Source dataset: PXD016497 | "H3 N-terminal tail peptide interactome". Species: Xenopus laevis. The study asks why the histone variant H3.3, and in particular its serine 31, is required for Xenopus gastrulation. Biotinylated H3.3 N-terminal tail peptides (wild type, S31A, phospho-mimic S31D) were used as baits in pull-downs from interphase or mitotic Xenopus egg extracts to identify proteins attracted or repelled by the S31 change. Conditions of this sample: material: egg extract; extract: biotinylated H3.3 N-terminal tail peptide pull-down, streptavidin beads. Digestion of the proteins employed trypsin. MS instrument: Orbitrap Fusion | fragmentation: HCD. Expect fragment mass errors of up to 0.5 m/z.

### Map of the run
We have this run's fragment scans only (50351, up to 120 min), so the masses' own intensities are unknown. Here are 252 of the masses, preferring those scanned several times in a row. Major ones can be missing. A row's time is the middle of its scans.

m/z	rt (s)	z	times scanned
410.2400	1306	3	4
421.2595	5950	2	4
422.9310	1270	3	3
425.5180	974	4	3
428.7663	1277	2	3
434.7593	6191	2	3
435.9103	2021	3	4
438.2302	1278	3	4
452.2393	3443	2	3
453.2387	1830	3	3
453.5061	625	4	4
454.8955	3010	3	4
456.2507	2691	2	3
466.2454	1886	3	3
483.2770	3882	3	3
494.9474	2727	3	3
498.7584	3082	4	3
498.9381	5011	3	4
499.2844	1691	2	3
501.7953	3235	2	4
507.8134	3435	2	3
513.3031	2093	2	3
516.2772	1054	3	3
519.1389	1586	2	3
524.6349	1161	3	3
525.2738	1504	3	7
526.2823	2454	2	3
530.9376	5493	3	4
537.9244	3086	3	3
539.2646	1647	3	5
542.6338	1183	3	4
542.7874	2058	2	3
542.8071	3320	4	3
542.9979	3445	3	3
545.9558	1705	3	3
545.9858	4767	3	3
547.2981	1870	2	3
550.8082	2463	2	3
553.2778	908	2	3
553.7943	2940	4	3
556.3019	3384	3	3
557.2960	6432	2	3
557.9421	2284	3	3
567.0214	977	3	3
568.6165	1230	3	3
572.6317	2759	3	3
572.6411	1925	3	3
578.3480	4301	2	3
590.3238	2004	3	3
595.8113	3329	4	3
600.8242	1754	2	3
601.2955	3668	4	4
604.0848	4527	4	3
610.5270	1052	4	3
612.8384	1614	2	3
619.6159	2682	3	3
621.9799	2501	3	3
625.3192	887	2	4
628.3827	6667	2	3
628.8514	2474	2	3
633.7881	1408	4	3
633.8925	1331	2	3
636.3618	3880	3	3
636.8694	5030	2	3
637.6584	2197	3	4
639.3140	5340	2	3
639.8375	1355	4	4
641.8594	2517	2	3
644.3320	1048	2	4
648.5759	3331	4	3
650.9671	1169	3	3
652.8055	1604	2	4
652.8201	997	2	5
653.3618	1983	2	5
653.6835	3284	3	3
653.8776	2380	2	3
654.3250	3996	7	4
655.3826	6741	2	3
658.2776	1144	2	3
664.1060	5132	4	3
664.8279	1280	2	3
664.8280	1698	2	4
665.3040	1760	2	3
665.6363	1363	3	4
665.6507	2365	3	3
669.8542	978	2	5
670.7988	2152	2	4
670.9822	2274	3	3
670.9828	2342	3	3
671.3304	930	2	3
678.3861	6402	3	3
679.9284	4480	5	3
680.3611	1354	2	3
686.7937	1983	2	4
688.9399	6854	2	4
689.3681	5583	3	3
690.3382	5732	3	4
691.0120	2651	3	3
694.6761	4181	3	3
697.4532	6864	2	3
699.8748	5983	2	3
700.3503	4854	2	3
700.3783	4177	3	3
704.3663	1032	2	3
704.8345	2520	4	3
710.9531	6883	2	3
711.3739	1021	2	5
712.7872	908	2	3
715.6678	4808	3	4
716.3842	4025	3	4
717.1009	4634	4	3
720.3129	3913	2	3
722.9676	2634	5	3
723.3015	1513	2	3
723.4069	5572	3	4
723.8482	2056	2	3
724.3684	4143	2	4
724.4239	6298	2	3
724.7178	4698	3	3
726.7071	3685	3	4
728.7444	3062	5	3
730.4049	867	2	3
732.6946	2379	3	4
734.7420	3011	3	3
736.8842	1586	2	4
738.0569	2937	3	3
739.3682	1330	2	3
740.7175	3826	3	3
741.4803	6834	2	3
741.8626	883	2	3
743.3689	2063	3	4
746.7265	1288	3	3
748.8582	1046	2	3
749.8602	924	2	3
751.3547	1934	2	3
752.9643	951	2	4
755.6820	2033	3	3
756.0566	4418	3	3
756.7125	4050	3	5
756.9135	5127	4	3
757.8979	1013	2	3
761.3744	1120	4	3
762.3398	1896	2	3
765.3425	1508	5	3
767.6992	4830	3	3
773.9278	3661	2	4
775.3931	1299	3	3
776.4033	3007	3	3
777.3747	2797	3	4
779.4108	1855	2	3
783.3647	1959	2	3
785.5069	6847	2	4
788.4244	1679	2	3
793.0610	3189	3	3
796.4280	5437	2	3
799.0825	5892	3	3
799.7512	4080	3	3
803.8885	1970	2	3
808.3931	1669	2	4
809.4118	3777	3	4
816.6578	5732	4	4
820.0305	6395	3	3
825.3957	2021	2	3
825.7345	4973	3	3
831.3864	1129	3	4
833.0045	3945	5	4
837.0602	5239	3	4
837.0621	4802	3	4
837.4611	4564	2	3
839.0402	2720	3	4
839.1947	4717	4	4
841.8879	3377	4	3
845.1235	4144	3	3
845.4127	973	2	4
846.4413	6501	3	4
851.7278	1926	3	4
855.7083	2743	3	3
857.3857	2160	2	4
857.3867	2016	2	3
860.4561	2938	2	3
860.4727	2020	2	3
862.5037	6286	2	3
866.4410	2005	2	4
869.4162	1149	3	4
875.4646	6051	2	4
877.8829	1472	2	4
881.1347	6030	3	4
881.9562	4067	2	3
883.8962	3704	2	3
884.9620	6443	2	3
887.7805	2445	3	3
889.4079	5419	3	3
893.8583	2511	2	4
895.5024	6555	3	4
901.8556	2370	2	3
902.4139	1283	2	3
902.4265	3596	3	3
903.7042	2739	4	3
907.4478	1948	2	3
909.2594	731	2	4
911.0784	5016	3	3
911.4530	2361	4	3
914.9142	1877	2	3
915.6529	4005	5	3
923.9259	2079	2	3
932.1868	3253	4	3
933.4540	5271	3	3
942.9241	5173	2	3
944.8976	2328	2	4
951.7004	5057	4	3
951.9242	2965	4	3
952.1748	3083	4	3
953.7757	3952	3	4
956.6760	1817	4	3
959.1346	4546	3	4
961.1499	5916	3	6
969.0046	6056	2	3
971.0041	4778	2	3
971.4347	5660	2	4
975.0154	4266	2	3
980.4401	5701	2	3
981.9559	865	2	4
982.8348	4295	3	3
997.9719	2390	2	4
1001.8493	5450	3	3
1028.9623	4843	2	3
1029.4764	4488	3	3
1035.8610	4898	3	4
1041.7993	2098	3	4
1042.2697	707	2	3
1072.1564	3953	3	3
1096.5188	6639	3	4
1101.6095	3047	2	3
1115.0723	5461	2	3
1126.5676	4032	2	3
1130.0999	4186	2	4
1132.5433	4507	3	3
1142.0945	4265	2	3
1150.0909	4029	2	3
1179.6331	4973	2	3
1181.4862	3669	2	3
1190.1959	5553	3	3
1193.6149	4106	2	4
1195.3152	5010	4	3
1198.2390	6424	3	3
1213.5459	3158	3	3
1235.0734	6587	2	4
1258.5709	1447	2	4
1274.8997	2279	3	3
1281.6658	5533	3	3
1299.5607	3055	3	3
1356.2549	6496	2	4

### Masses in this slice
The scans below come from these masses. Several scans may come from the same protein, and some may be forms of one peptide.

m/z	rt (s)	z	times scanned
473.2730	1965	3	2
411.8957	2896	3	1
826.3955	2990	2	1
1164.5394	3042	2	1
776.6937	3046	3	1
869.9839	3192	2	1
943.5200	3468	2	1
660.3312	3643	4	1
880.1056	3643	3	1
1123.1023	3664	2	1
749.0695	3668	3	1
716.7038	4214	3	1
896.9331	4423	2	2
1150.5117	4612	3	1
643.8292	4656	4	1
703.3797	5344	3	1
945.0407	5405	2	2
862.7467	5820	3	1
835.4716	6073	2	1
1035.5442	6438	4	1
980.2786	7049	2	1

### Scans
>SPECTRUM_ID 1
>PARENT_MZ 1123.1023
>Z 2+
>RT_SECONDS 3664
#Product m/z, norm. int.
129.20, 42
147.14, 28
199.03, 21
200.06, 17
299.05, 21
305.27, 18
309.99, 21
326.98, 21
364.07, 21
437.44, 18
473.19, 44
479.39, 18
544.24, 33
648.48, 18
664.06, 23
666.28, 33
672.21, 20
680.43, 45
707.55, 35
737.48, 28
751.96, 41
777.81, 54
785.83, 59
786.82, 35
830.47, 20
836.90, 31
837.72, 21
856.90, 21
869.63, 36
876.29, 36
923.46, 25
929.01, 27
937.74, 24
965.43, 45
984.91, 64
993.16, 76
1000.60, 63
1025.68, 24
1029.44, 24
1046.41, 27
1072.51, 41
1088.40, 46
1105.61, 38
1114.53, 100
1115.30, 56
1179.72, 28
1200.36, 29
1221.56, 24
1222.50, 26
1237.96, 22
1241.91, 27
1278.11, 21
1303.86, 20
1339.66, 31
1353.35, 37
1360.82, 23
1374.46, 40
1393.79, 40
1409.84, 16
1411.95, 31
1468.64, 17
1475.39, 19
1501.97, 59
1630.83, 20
Call: STGEVVRSQNVMAAASIANIVK [strong]
Labelled peaks:
y1: 147.14
y4: 473.19
y5: 544.24
y11: 1088.40
y16++: 836.90
y20++: 1029.44
b13++: 680.43
y19++ or b20++: 1000.60

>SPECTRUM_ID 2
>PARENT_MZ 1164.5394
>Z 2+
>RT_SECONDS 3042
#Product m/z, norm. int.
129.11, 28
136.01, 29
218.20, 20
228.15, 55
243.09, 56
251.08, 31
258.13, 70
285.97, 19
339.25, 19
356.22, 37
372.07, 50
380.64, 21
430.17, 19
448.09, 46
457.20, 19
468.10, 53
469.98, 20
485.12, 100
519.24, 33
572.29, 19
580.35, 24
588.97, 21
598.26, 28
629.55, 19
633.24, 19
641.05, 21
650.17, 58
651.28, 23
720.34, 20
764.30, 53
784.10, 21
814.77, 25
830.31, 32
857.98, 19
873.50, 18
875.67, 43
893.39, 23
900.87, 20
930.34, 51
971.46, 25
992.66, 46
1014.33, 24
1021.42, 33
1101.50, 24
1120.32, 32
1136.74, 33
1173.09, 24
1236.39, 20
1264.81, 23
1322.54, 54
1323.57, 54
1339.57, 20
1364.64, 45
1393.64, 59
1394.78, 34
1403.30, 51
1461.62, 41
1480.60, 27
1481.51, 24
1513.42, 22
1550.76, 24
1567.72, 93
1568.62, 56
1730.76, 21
Call: INQELYSSASDVQENMATEAK [very strong]
Labelled peaks:
y2: 218.20
y4: 448.09
y5: 519.24
y6: 650.17
y7: 764.30
y8: 893.39
y9: 1021.42
y10: 1120.32
y12: 1322.54
y13: 1393.64
y14: 1480.60
y15: 1567.72
y16: 1730.76
b2: 228.15
b3: 356.22
b4: 485.12
b5: 598.26
y1-H2O: 129.11
y4-H2O: 430.17
y6-NH3: 633.24
y15-NH3: 1550.76
b3-NH3: 339.25
b4-NH3: 468.10
b5-H2O: 580.35
b7-H2O: 830.31
a4: 457.20
immonium Y: 136.01
y6 M+1: 651.28
y12 M+1: 1323.57
y13 M+1: 1394.78
y14 M+1: 1481.51
y15 M+1: 1568.62

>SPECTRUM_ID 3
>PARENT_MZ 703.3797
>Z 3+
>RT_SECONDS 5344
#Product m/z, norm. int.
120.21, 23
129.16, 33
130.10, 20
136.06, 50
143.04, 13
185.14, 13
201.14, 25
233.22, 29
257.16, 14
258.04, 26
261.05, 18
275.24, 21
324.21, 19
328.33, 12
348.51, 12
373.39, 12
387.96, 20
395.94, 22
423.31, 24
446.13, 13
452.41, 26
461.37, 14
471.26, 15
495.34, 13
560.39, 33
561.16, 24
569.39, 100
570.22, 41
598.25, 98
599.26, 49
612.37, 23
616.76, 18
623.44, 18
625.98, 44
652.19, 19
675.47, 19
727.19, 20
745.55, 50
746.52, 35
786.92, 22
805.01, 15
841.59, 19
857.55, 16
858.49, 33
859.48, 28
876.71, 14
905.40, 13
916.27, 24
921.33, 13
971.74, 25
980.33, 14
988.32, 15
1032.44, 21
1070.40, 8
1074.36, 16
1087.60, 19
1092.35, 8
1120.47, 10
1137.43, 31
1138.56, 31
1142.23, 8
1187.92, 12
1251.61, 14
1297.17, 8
Call: KDRFQDMTDILFPLIQK [very strong]
Labelled peaks:
y2: 275.24
y5: 598.25
y6: 745.55
y6++: 373.39
y7: 858.49
y8: 971.74
b5: 675.47
b6++: 395.94
b7: 921.33
b7++: 461.37
b9: 1137.43
b9++: 569.39
b10++: 625.98
y1-H2O: 129.16
y2-H2O: 257.16
y2-NH3: 258.04
b9-H2O++: 560.39
immonium F: 120.21
y5 M+1: 599.26

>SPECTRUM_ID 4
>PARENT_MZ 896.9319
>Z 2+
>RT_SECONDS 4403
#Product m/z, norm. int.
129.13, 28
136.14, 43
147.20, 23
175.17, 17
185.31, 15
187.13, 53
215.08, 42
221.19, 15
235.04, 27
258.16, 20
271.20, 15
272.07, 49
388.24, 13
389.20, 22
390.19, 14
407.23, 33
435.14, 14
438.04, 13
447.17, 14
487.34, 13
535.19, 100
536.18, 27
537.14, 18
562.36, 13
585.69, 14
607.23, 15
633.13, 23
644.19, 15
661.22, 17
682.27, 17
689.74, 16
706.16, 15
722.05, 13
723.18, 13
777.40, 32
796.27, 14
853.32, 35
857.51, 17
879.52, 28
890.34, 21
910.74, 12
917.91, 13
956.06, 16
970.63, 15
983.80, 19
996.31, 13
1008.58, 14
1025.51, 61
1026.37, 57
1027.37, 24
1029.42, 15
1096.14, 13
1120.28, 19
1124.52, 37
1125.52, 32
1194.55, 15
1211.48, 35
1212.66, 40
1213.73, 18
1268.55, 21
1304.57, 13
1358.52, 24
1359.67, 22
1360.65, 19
Call: TLGYFSVGDGNFPYQK [very strong]
Labelled peaks:
y3: 438.04
y4: 535.19
y5: 682.27
y6: 796.27
y7: 853.32
y9: 1025.51
y10: 1124.52
y11: 1211.48
y12: 1358.52
b2: 215.08
b3: 272.07
b4: 435.14
y2-NH3: 258.16
a2: 187.13
a4: 407.23
immonium Y: 136.14
y4 M+1: 536.18
y10 M+1: 1125.52
y12 M+1: 1359.67

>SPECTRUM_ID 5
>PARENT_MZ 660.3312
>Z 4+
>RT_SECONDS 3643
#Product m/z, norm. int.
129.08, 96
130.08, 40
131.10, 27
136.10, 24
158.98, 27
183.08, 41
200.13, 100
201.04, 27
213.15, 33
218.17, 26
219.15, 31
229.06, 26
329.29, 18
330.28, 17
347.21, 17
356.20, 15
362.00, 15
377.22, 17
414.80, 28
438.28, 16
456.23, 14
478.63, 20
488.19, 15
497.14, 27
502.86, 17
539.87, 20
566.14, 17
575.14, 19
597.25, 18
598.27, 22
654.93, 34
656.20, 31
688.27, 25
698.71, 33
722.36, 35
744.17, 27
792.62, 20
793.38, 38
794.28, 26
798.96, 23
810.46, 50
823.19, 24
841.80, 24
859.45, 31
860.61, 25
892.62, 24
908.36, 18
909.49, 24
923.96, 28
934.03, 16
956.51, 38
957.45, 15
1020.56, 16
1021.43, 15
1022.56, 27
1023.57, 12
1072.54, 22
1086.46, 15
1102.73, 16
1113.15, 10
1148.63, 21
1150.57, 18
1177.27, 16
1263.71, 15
Call: NLQGAKEDYEKVLELDANNFEAK [very strong]
Labelled peaks:
y2: 218.17
y3: 347.21
y6: 722.36
y7: 793.38
y8: 908.36
y10: 1150.57
y11: 1263.71
y14++: 810.46
b3: 356.20
b10: 1148.63
b12++: 688.27
b13+++: 497.14
b16++: 923.96
y1-H2O: 129.08
y3-H2O: 329.29
a5: 456.23
a2 or y2-H2O: 200.13
precursor-H2O++++: 656.20
immonium Y: 136.10

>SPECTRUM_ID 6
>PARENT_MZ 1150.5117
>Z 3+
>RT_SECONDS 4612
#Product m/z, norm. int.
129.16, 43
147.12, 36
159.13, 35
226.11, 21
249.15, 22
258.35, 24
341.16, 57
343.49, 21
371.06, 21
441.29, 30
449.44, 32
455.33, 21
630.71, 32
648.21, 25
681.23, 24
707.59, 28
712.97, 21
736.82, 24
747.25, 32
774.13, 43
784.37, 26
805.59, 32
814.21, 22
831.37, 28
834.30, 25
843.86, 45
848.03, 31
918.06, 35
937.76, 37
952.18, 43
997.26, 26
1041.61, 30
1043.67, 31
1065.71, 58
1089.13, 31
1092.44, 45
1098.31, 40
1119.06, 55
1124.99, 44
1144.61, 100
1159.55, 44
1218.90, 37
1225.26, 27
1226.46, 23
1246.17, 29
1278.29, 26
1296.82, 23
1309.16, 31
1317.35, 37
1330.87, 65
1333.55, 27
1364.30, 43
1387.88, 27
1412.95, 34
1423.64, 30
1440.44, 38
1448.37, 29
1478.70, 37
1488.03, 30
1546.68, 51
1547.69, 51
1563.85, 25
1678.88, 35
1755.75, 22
Call: YFYVHEISGESQWEFPEVEEEEGGAASQSK as its M+1 isotope [strong]
Labelled peaks:
y1: 147.12
y7: 648.21
y9: 834.30
y11: 1092.44
y15: 1546.68
y15++: 774.13
y27++: 1488.03
b13++: 814.21
b14: 1755.75
b15++: 952.18
y1-H2O: 129.16
b12-NH3: 1423.64
immonium W: 159.13
y15 M+1: 1547.69

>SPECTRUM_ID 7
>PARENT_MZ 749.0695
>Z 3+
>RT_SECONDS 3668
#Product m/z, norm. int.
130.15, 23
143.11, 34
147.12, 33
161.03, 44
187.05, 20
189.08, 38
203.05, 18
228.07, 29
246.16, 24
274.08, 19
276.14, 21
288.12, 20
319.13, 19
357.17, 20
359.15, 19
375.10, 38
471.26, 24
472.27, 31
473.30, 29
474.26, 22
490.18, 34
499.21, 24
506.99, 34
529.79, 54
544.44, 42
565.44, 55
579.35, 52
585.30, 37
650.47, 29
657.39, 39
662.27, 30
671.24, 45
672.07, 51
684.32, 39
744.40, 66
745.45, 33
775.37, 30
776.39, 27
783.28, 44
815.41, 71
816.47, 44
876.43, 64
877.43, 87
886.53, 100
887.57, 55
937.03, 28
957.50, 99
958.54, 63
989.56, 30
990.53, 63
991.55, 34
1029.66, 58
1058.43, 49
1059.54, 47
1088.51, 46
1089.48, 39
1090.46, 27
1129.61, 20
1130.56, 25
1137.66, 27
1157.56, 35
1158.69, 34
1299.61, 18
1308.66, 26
The same neutral mass as scan 1, in a different charge state and at about the same time. Recurring here: that scan's y1, y4, y5 and y11.
Call: STGEVVRSQNVMAAASIANIVK [very strong]
Labelled peaks:
y1: 147.12
y2: 246.16
y3: 359.15
y4: 473.30
y5: 544.44
y6: 657.39
y7: 744.40
y8: 815.41
y9: 886.53
y10: 957.50
y11: 1088.51
b2: 189.08
b4: 375.10
b10: 1058.43
b10++: 529.79
b11: 1157.56
b11++: 579.35
b4-H2O: 357.17
a2: 161.03
b3-H2O or y2-H2O: 228.07
y7 M+1: 745.45
y8 M+1: 816.47
y9 M+1: 887.57
y10 M+1: 958.54
y11 M+1: 1089.48

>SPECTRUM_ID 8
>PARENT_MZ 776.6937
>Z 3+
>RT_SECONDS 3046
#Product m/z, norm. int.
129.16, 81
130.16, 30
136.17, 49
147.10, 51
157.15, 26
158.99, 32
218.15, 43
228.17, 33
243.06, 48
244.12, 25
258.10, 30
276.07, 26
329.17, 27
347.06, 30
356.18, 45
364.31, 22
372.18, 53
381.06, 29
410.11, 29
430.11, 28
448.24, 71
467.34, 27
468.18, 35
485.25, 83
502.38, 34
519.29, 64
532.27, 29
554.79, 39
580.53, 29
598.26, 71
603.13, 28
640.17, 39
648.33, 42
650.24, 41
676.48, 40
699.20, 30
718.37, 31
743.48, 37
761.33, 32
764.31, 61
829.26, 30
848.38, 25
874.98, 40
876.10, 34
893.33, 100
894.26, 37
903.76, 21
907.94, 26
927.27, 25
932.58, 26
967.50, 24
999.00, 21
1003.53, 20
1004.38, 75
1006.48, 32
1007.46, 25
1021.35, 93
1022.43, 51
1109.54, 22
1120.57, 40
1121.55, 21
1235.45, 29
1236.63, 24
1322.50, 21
The same neutral mass as scan 2, at another charge and at about the same time. Recurring here: that scan's y4, y5, y6, y7, y8, y9, y10 and y12.
Call: INQELYSSASDVQENMATEAK [very strong]
Labelled peaks:
y1: 147.10
y2: 218.15
y3: 347.06
y4: 448.24
y5: 519.29
y6: 650.24
y7: 764.31
y8: 893.33
y9: 1021.35
y10: 1120.57
y11: 1235.45
y12: 1322.50
b2: 228.17
b3: 356.18
b4: 485.25
b5: 598.26
b6: 761.33
b7: 848.38
b9: 1006.48
b13++: 718.37
y1-H2O: 129.16
y3-H2O: 329.17
y9-H2O: 1003.53
b4-NH3 or b8++: 468.18
immonium Y: 136.17
y8 M+1: 894.26
b9 M+1: 1007.46
y9 M+1: 1022.43
y10 M+1: 1121.55
y11 M+1: 1236.63

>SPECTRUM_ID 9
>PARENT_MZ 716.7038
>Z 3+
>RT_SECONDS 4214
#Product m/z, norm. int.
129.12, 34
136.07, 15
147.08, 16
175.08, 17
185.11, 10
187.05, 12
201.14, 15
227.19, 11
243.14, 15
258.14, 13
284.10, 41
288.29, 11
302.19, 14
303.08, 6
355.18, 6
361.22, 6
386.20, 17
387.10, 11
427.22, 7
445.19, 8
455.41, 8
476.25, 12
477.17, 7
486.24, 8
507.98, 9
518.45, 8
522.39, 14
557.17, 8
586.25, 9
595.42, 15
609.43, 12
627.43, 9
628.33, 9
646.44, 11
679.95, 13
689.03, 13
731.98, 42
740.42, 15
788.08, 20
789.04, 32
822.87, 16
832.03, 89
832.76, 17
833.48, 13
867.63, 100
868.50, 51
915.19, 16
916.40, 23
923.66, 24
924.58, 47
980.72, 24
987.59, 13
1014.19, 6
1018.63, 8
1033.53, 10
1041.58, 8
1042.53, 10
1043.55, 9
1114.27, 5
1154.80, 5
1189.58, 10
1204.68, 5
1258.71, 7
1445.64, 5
Call: STLLASLSTMEQDTRPELR [very strong]
Labelled peaks:
y1: 175.08
y2: 288.29
y6++: 386.20
y8++: 507.98
y12++: 731.98
y14++: 832.03
y15++: 867.63
y17++: 980.72
b3: 302.19
b5: 486.24
y12-NH3: 1445.64
y14-H2O++: 822.87
y16-H2O++: 915.19
b3-H2O: 284.10
b18++ or b10-H2O: 987.59

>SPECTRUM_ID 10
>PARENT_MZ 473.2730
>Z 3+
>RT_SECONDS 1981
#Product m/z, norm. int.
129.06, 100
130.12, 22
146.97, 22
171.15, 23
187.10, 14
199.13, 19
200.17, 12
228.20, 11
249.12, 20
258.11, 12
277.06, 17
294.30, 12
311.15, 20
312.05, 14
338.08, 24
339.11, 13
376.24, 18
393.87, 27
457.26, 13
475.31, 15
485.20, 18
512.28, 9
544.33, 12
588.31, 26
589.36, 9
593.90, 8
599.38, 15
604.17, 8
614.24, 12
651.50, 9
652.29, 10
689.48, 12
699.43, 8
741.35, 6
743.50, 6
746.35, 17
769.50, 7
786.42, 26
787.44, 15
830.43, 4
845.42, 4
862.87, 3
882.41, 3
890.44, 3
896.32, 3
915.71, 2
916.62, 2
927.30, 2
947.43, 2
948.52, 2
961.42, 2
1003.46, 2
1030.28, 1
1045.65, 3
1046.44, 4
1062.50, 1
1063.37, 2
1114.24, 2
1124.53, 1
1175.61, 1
Call: QAGVFEPTLVKTK [very strong]
Labelled peaks:
y1: 146.97
y3: 376.24
y4: 475.31
y5: 588.31
y6: 689.48
y7: 786.42
y7++: 393.87
y9: 1062.50
b8: 830.43
y1-H2O: 129.06
y4-H2O: 457.26
y7-NH3: 769.50
y9-NH3: 1045.65
b4-H2O: 338.08
b5-H2O: 485.20
b6-H2O: 614.24
y5 M+1: 589.36
y7 M+1: 787.44

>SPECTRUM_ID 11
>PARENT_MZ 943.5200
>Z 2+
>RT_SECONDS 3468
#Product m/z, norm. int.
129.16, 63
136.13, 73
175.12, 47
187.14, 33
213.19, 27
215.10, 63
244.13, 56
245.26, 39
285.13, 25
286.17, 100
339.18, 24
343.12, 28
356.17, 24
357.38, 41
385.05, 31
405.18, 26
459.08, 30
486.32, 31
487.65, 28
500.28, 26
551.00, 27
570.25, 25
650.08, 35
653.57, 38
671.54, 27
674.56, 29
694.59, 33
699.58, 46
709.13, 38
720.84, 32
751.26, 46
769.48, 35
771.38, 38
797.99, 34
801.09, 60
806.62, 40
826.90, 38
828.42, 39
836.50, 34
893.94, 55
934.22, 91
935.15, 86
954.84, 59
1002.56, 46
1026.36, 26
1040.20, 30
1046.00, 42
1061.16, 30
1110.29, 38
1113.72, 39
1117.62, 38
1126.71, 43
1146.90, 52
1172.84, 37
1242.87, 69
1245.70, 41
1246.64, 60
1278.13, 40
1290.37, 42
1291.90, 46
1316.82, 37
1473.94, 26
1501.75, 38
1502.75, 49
Call: TLAVNAAQDSTDLVAKLR [very strong]
Labelled peaks:
y1: 175.12
y6: 699.58
y9: 1002.56
y10: 1117.62
y11: 1245.70
y12: 1316.82
y13++: 694.59
y14: 1501.75
y15++: 801.09
y16++: 836.50
b2: 215.10
b3: 286.17
b6: 570.25
b8: 769.48
a2: 187.14
precursor-H2O++: 934.22

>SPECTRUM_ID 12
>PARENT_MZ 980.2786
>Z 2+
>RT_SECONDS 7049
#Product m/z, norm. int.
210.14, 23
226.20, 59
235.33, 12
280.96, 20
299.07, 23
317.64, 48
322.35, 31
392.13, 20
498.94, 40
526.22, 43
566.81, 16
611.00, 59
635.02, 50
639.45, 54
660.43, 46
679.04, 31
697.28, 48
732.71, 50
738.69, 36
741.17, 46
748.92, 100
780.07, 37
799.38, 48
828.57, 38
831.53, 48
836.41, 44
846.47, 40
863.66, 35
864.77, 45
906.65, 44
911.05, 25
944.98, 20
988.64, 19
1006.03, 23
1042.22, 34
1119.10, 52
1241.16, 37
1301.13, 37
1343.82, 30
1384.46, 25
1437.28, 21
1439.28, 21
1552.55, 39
Call: unassigned

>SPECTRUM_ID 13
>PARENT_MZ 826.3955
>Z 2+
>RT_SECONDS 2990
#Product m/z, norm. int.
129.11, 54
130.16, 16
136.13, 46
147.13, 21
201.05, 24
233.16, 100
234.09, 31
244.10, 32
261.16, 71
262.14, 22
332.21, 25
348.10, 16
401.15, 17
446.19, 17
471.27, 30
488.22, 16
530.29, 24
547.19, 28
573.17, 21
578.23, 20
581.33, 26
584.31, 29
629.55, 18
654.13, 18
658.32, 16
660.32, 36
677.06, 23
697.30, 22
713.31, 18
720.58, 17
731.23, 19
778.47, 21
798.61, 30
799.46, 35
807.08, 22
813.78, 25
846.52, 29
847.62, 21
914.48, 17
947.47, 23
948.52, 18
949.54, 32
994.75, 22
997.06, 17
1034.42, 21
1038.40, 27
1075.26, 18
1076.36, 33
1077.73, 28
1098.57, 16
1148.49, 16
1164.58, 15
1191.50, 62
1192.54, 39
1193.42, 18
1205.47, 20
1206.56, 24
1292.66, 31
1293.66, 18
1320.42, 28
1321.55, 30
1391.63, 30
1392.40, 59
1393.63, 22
Call: LFAEDETDALQNASK [very strong]
Labelled peaks:
y1: 147.13
y5: 547.19
y6: 660.32
y7: 731.23
y8: 846.52
y9: 947.47
y10: 1076.36
y11: 1191.50
y12: 1320.42
y13: 1391.63
b2: 261.16
b3: 332.21
y1-H2O: 129.11
y4-H2O: 401.15
y7-H2O: 713.31
a2: 233.16
y9 M+1: 948.52
y11 M+1: 1192.54

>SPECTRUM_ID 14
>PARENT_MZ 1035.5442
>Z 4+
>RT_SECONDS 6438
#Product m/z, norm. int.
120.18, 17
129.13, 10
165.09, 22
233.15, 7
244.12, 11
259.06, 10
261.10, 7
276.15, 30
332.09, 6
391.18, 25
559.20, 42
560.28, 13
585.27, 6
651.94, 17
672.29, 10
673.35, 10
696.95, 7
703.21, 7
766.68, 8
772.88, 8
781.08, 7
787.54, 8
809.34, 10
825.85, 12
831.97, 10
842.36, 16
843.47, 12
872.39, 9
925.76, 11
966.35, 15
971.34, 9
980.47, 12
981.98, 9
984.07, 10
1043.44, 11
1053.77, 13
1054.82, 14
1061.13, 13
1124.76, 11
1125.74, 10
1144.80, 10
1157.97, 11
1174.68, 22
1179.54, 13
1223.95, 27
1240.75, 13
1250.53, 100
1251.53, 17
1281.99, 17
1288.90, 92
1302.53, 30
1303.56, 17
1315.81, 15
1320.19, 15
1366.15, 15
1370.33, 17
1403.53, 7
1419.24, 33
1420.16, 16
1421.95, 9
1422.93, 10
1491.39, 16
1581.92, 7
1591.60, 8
Call: FQDPDSAVVAQHLTN(deam)TVFVDRALIVVPYAEGIIPDEAK [weak] or FQDPDSAVVAQHLTNTVFVDRALIVVPYAEGIIPDEAK as its M+1 isotope [very weak]
Labelled peaks (first sequence):
y5: 559.20
y6: 672.29
y8: 842.36
y9: 971.34
y12: 1302.53
y12++: 651.94
y21++: 1157.97
y24++: 1315.81
y25++: 1366.15
y26++: 1422.93
y27++: 1491.39
y29+++: 1061.13
y35+++: 1250.53
y36+++: 1288.90
b2: 276.15
b3: 391.18
b24++: 1320.19
b26++: 1419.24
y1-H2O: 129.13
y29-H2O++: 1581.92
b2-NH3: 259.06
b5-H2O: 585.27
y5 M+1: 560.28
y12 M+1: 1303.56

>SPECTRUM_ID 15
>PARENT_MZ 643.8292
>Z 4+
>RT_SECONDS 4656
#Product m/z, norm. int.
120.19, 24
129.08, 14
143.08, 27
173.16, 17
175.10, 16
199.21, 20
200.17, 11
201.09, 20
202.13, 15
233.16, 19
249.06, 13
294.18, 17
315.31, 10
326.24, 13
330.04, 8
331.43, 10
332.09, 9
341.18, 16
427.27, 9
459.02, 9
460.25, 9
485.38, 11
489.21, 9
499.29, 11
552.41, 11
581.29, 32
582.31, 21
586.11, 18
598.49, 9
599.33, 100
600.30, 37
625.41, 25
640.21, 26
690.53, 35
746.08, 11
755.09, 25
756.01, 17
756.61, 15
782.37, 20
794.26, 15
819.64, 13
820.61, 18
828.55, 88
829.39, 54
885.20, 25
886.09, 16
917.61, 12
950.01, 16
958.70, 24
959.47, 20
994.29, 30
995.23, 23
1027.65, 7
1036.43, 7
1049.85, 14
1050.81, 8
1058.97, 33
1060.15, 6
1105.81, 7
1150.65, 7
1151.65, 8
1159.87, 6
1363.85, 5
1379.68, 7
Call: AANSLEAFIFETQDKLDQKEFK [very strong]
Labelled peaks:
y2: 294.18
y6: 794.26
y9: 1150.65
y11: 1379.68
y11++: 690.53
y12++: 755.09
y13++: 828.55
y14++: 885.20
y15++: 958.70
y16++: 994.29
y17++: 1058.97
b2: 143.08
b6: 586.11
b9: 917.61
y12-H2O++: 746.08
y13-H2O++: 819.64
b4-H2O: 326.24
a10: 1036.43
y1-H2O or b3++: 129.08
b7-NH3 or y10++: 640.21
immonium F: 120.19

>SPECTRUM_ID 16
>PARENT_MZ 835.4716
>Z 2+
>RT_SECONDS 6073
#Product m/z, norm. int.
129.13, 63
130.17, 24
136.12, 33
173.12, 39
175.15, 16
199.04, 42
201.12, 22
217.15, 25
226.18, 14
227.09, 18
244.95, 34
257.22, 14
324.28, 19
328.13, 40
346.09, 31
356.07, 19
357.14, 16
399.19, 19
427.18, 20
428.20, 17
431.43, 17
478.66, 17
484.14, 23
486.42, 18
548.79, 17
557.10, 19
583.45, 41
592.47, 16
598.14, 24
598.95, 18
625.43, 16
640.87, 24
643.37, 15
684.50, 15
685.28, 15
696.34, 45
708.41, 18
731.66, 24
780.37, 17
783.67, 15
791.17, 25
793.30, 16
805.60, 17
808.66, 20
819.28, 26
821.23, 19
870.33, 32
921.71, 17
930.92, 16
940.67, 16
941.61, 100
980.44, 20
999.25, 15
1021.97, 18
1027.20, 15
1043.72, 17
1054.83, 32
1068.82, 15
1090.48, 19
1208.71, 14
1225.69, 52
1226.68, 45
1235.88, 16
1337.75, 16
Call: DETVGNIASSLPLIIK [very strong]
Labelled peaks:
y4: 486.42
y5: 583.45
y6: 696.34
y7: 783.67
y8: 870.33
y9: 941.61
y10: 1054.83
y12: 1225.69
b2: 244.95
b3: 346.09
y1-H2O: 129.13
y12-NH3: 1208.71
b2-H2O: 227.09
b3-H2O: 328.13
b4-H2O: 427.18
b5-H2O: 484.14
b6-H2O: 598.14
a2: 217.15
y12 M+1: 1226.68

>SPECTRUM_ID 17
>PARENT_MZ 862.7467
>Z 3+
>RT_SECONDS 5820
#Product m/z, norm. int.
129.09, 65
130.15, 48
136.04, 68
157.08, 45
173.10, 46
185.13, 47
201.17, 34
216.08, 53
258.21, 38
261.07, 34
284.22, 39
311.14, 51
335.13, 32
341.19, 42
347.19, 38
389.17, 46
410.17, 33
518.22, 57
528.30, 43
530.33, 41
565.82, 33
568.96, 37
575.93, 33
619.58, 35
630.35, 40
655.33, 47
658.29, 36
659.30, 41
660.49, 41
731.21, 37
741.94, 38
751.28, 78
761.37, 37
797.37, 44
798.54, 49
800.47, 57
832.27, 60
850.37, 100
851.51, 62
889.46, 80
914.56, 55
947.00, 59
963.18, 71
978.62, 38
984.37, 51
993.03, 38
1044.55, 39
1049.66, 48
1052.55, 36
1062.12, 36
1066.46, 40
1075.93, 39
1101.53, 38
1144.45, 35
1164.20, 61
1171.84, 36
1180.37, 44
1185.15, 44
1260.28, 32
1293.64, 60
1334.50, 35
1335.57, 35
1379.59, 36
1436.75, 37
Call: SQMESILVNGYALNCIVGSQSMNK [strong]
Labelled peaks:
y2: 261.07
y7: 751.28
y8: 850.37
y10: 1066.46
y11: 1180.37
y12: 1293.64
b2: 216.08
b3: 347.19
b18++: 947.00
y1-H2O: 129.09
b6-H2O: 658.29
b14++ or a7: 761.37
immonium Y: 136.04
y8 M+1: 851.51

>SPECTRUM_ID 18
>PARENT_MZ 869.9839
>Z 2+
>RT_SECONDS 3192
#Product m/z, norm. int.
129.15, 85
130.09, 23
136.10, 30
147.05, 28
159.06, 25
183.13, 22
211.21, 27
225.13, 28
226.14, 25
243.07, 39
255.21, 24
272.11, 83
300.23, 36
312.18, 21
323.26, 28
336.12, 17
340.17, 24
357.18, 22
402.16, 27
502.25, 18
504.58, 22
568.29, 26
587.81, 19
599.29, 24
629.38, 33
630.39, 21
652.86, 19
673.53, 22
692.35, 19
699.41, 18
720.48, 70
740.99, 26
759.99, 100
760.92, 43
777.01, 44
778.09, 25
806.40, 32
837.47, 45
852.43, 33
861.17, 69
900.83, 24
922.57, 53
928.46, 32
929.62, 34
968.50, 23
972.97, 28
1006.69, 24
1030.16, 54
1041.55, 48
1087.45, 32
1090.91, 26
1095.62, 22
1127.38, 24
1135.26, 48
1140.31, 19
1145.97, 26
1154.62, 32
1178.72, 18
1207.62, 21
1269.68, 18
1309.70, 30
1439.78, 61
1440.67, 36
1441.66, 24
Call: WIGLDLLNGKPRDNK [very strong]
Labelled peaks:
y1: 147.05
y5: 629.38
y8: 928.46
y9: 1041.55
y10: 1154.62
y11: 1269.68
y12++: 692.35
y13: 1439.78
y13++: 720.48
y14++: 777.01
b2: 300.23
b3: 357.18
b11: 1207.62
y1-H2O: 129.15
y2-H2O: 243.07
b3-NH3: 340.17
b5-NH3: 568.29
a2: 272.11
precursor-H2O++: 861.17
y13 M+1: 1440.67

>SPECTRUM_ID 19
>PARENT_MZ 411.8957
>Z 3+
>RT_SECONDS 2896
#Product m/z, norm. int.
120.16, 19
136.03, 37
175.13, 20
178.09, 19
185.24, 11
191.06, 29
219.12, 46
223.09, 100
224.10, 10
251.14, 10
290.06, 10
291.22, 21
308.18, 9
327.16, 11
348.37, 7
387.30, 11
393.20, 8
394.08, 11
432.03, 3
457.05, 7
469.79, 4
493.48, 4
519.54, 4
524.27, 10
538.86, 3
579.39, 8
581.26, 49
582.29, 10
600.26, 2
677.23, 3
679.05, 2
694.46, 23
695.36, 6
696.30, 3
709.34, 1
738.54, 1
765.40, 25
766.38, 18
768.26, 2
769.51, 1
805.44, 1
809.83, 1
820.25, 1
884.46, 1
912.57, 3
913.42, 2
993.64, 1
Call: SYAFALGHLVR [very strong]
Labelled peaks:
y1: 175.13
y3: 387.30
y4: 524.27
y5: 581.26
y5++: 291.22
y6: 694.46
y7: 765.40
y8: 912.57
y8++: 457.05
b2: 251.14
b6++: 327.16
a2: 223.09
immonium F: 120.16
immonium Y: 136.03
y5 M+1: 582.29
y6 M+1: 695.36
y8 M+1: 913.42

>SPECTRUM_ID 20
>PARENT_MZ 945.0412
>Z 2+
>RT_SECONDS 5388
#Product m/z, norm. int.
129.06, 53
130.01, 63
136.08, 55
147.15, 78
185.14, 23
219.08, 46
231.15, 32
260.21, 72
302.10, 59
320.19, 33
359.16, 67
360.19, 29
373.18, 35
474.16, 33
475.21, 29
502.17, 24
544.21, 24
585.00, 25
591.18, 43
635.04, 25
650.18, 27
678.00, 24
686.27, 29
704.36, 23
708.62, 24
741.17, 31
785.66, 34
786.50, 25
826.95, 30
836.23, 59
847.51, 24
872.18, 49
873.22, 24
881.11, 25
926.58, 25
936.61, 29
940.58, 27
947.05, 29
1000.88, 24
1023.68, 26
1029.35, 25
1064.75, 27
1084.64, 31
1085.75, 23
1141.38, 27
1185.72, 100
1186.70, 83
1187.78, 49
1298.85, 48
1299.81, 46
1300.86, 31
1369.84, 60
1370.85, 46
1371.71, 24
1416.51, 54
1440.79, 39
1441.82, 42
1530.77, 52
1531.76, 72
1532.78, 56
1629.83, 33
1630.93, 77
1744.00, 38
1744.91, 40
Call: FATEAAITILRIDDVIK [very strong]
Labelled peaks:
y1: 147.15
y2: 260.21
y3: 359.16
y4: 474.16
y9: 1084.64
y10: 1185.72
y11: 1298.85
y11++: 650.18
y12: 1369.84
y13: 1440.79
y14++: 785.66
y15++: 836.23
b2: 219.08
b3: 320.19
b6: 591.18
b7: 704.36
b13++: 708.62
b14: 1530.77
b15: 1629.83
y1-H2O: 129.06
y15-H2O++: 826.95
b3-H2O: 302.10
b5-H2O: 502.17
b7-H2O: 686.27
y9 M+1: 1085.75
y10 M+1: 1186.70
y11 M+1: 1299.81
y12 M+1: 1370.85
y13 M+1: 1441.82

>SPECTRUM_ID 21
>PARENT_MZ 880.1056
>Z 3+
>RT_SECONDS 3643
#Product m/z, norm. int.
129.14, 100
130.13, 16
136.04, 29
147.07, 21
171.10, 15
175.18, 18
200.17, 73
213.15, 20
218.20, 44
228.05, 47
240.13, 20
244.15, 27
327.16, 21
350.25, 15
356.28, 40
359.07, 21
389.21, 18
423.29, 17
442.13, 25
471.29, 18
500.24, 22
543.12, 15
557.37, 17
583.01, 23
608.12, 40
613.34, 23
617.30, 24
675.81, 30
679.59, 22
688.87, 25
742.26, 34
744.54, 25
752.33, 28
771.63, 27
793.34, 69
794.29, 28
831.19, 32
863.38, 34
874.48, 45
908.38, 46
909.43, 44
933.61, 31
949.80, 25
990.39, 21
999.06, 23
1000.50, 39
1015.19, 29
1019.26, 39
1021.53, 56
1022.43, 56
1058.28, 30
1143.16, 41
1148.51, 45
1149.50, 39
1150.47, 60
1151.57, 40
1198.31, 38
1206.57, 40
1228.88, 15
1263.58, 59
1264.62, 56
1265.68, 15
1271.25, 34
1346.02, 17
The same neutral mass as scan 5, in a different charge state and at about the same time. Shared peaks include scan 5's b3, b10, y2, y7, y8, y10 and y11.
Call: NLQGAKEDYEKVLELDANNFEAK [very strong]
Labelled peaks:
y1: 147.07
y2: 218.20
y5: 608.12
y7: 793.34
y8: 908.38
y9: 1021.53
y10: 1150.47
y11: 1263.58
y21++: 1206.57
b2: 228.05
b3: 356.28
b10: 1148.51
y1-H2O: 129.14
a2 or y2-H2O: 200.17
y16++ or b17-H2O++: 949.80
immonium Y: 136.04
y7 M+1: 794.29
b10 M+1: 1149.50
y10 M+1: 1151.57
y11 M+1: 1264.62

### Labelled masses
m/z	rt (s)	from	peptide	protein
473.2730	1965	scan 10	QAGVFEPTLVKTK	tcp1.S
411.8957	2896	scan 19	SYAFALGHLVR	ecpas.L
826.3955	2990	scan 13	LFAEDETDALQNASK	a variant or close relative of DNA helicase (A0A8J0UQA8)
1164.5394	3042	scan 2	INQELYSSASDVQENMATEAK	rpap3
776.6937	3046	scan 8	INQELYSSASDVQENMATEAK	rpap3
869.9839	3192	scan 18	WIGLDLLNGKPRDNK	tcp1.S
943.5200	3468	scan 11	TLAVNAAQDSTDLVAKLR	tcp1.S
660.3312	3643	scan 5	NLQGAKEDYEKVLELDANNFEAK	rpap3
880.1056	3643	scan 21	NLQGAKEDYEKVLELDANNFEAK	rpap3
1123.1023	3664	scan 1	STGEVVRSQNVMAAASIANIVK	tcp1.S
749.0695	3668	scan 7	STGEVVRSQNVMAAASIANIVK	tcp1.S
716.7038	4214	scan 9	STLLASLSTMEQDTRPELR	ecpas.L
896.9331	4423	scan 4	TLGYFSVGDGNFPYQK	ecpas.L
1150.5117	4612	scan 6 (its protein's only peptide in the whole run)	YFYVHEISGESQWEFPEVEEEEGGAASQSK as its M+1 isotope	fnbp4.L (rests on one peptide)
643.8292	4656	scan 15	AANSLEAFIFETQDKLDQKEFK	hyou1.L
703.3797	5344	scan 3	KDRFQDMTDILFPLIQK	ecpas.L
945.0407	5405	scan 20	FATEAAITILRIDDVIK	tcp1.S
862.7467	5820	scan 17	SQMESILVNGYALNCIVGSQSMNK	tcp1.S
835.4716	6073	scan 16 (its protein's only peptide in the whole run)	DETVGNIASSLPLIIK	fnbp4.L (rests on one peptide)
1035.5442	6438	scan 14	FQDPDSAVVAQHLTN(deam)TVFVDRALIVVPYAEGIIPDEAK (uncertain)	RRM domain-containing protein (A0A974HP86)
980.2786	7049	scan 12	no label	-

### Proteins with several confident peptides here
- Scans 1, 7, 10, 11, 17, 18 and 20: 6 peptides of T-complex protein 1 subunit alpha (tcp1.S, Q6NTQ5). These scans cover residues 12-33, 204-227, 451-468, 485-512 and 516-532 of its 555 residues.
- Scans 2, 5, 8 and 21: 2 peptides of RNA polymerase II-associated protein 3 (rpap3, Q6NU95). These scans cover residues 215-237 and 243-263 of its 660 residues.
- Scans 3, 4, 9 and 19: 4 peptides of LOC100037132 protein (ecpas.L, A2RV60). These scans cover residues 867-882, 1422-1432, 1653-1669 and 1821-1839 of its 1851 residues.
- Scans 6 and 16: 2 peptides of WW domain-containing protein (fnbp4.L, A0A974D1I9). These scans cover residues 238-253 and 556-585 of its 915 residues.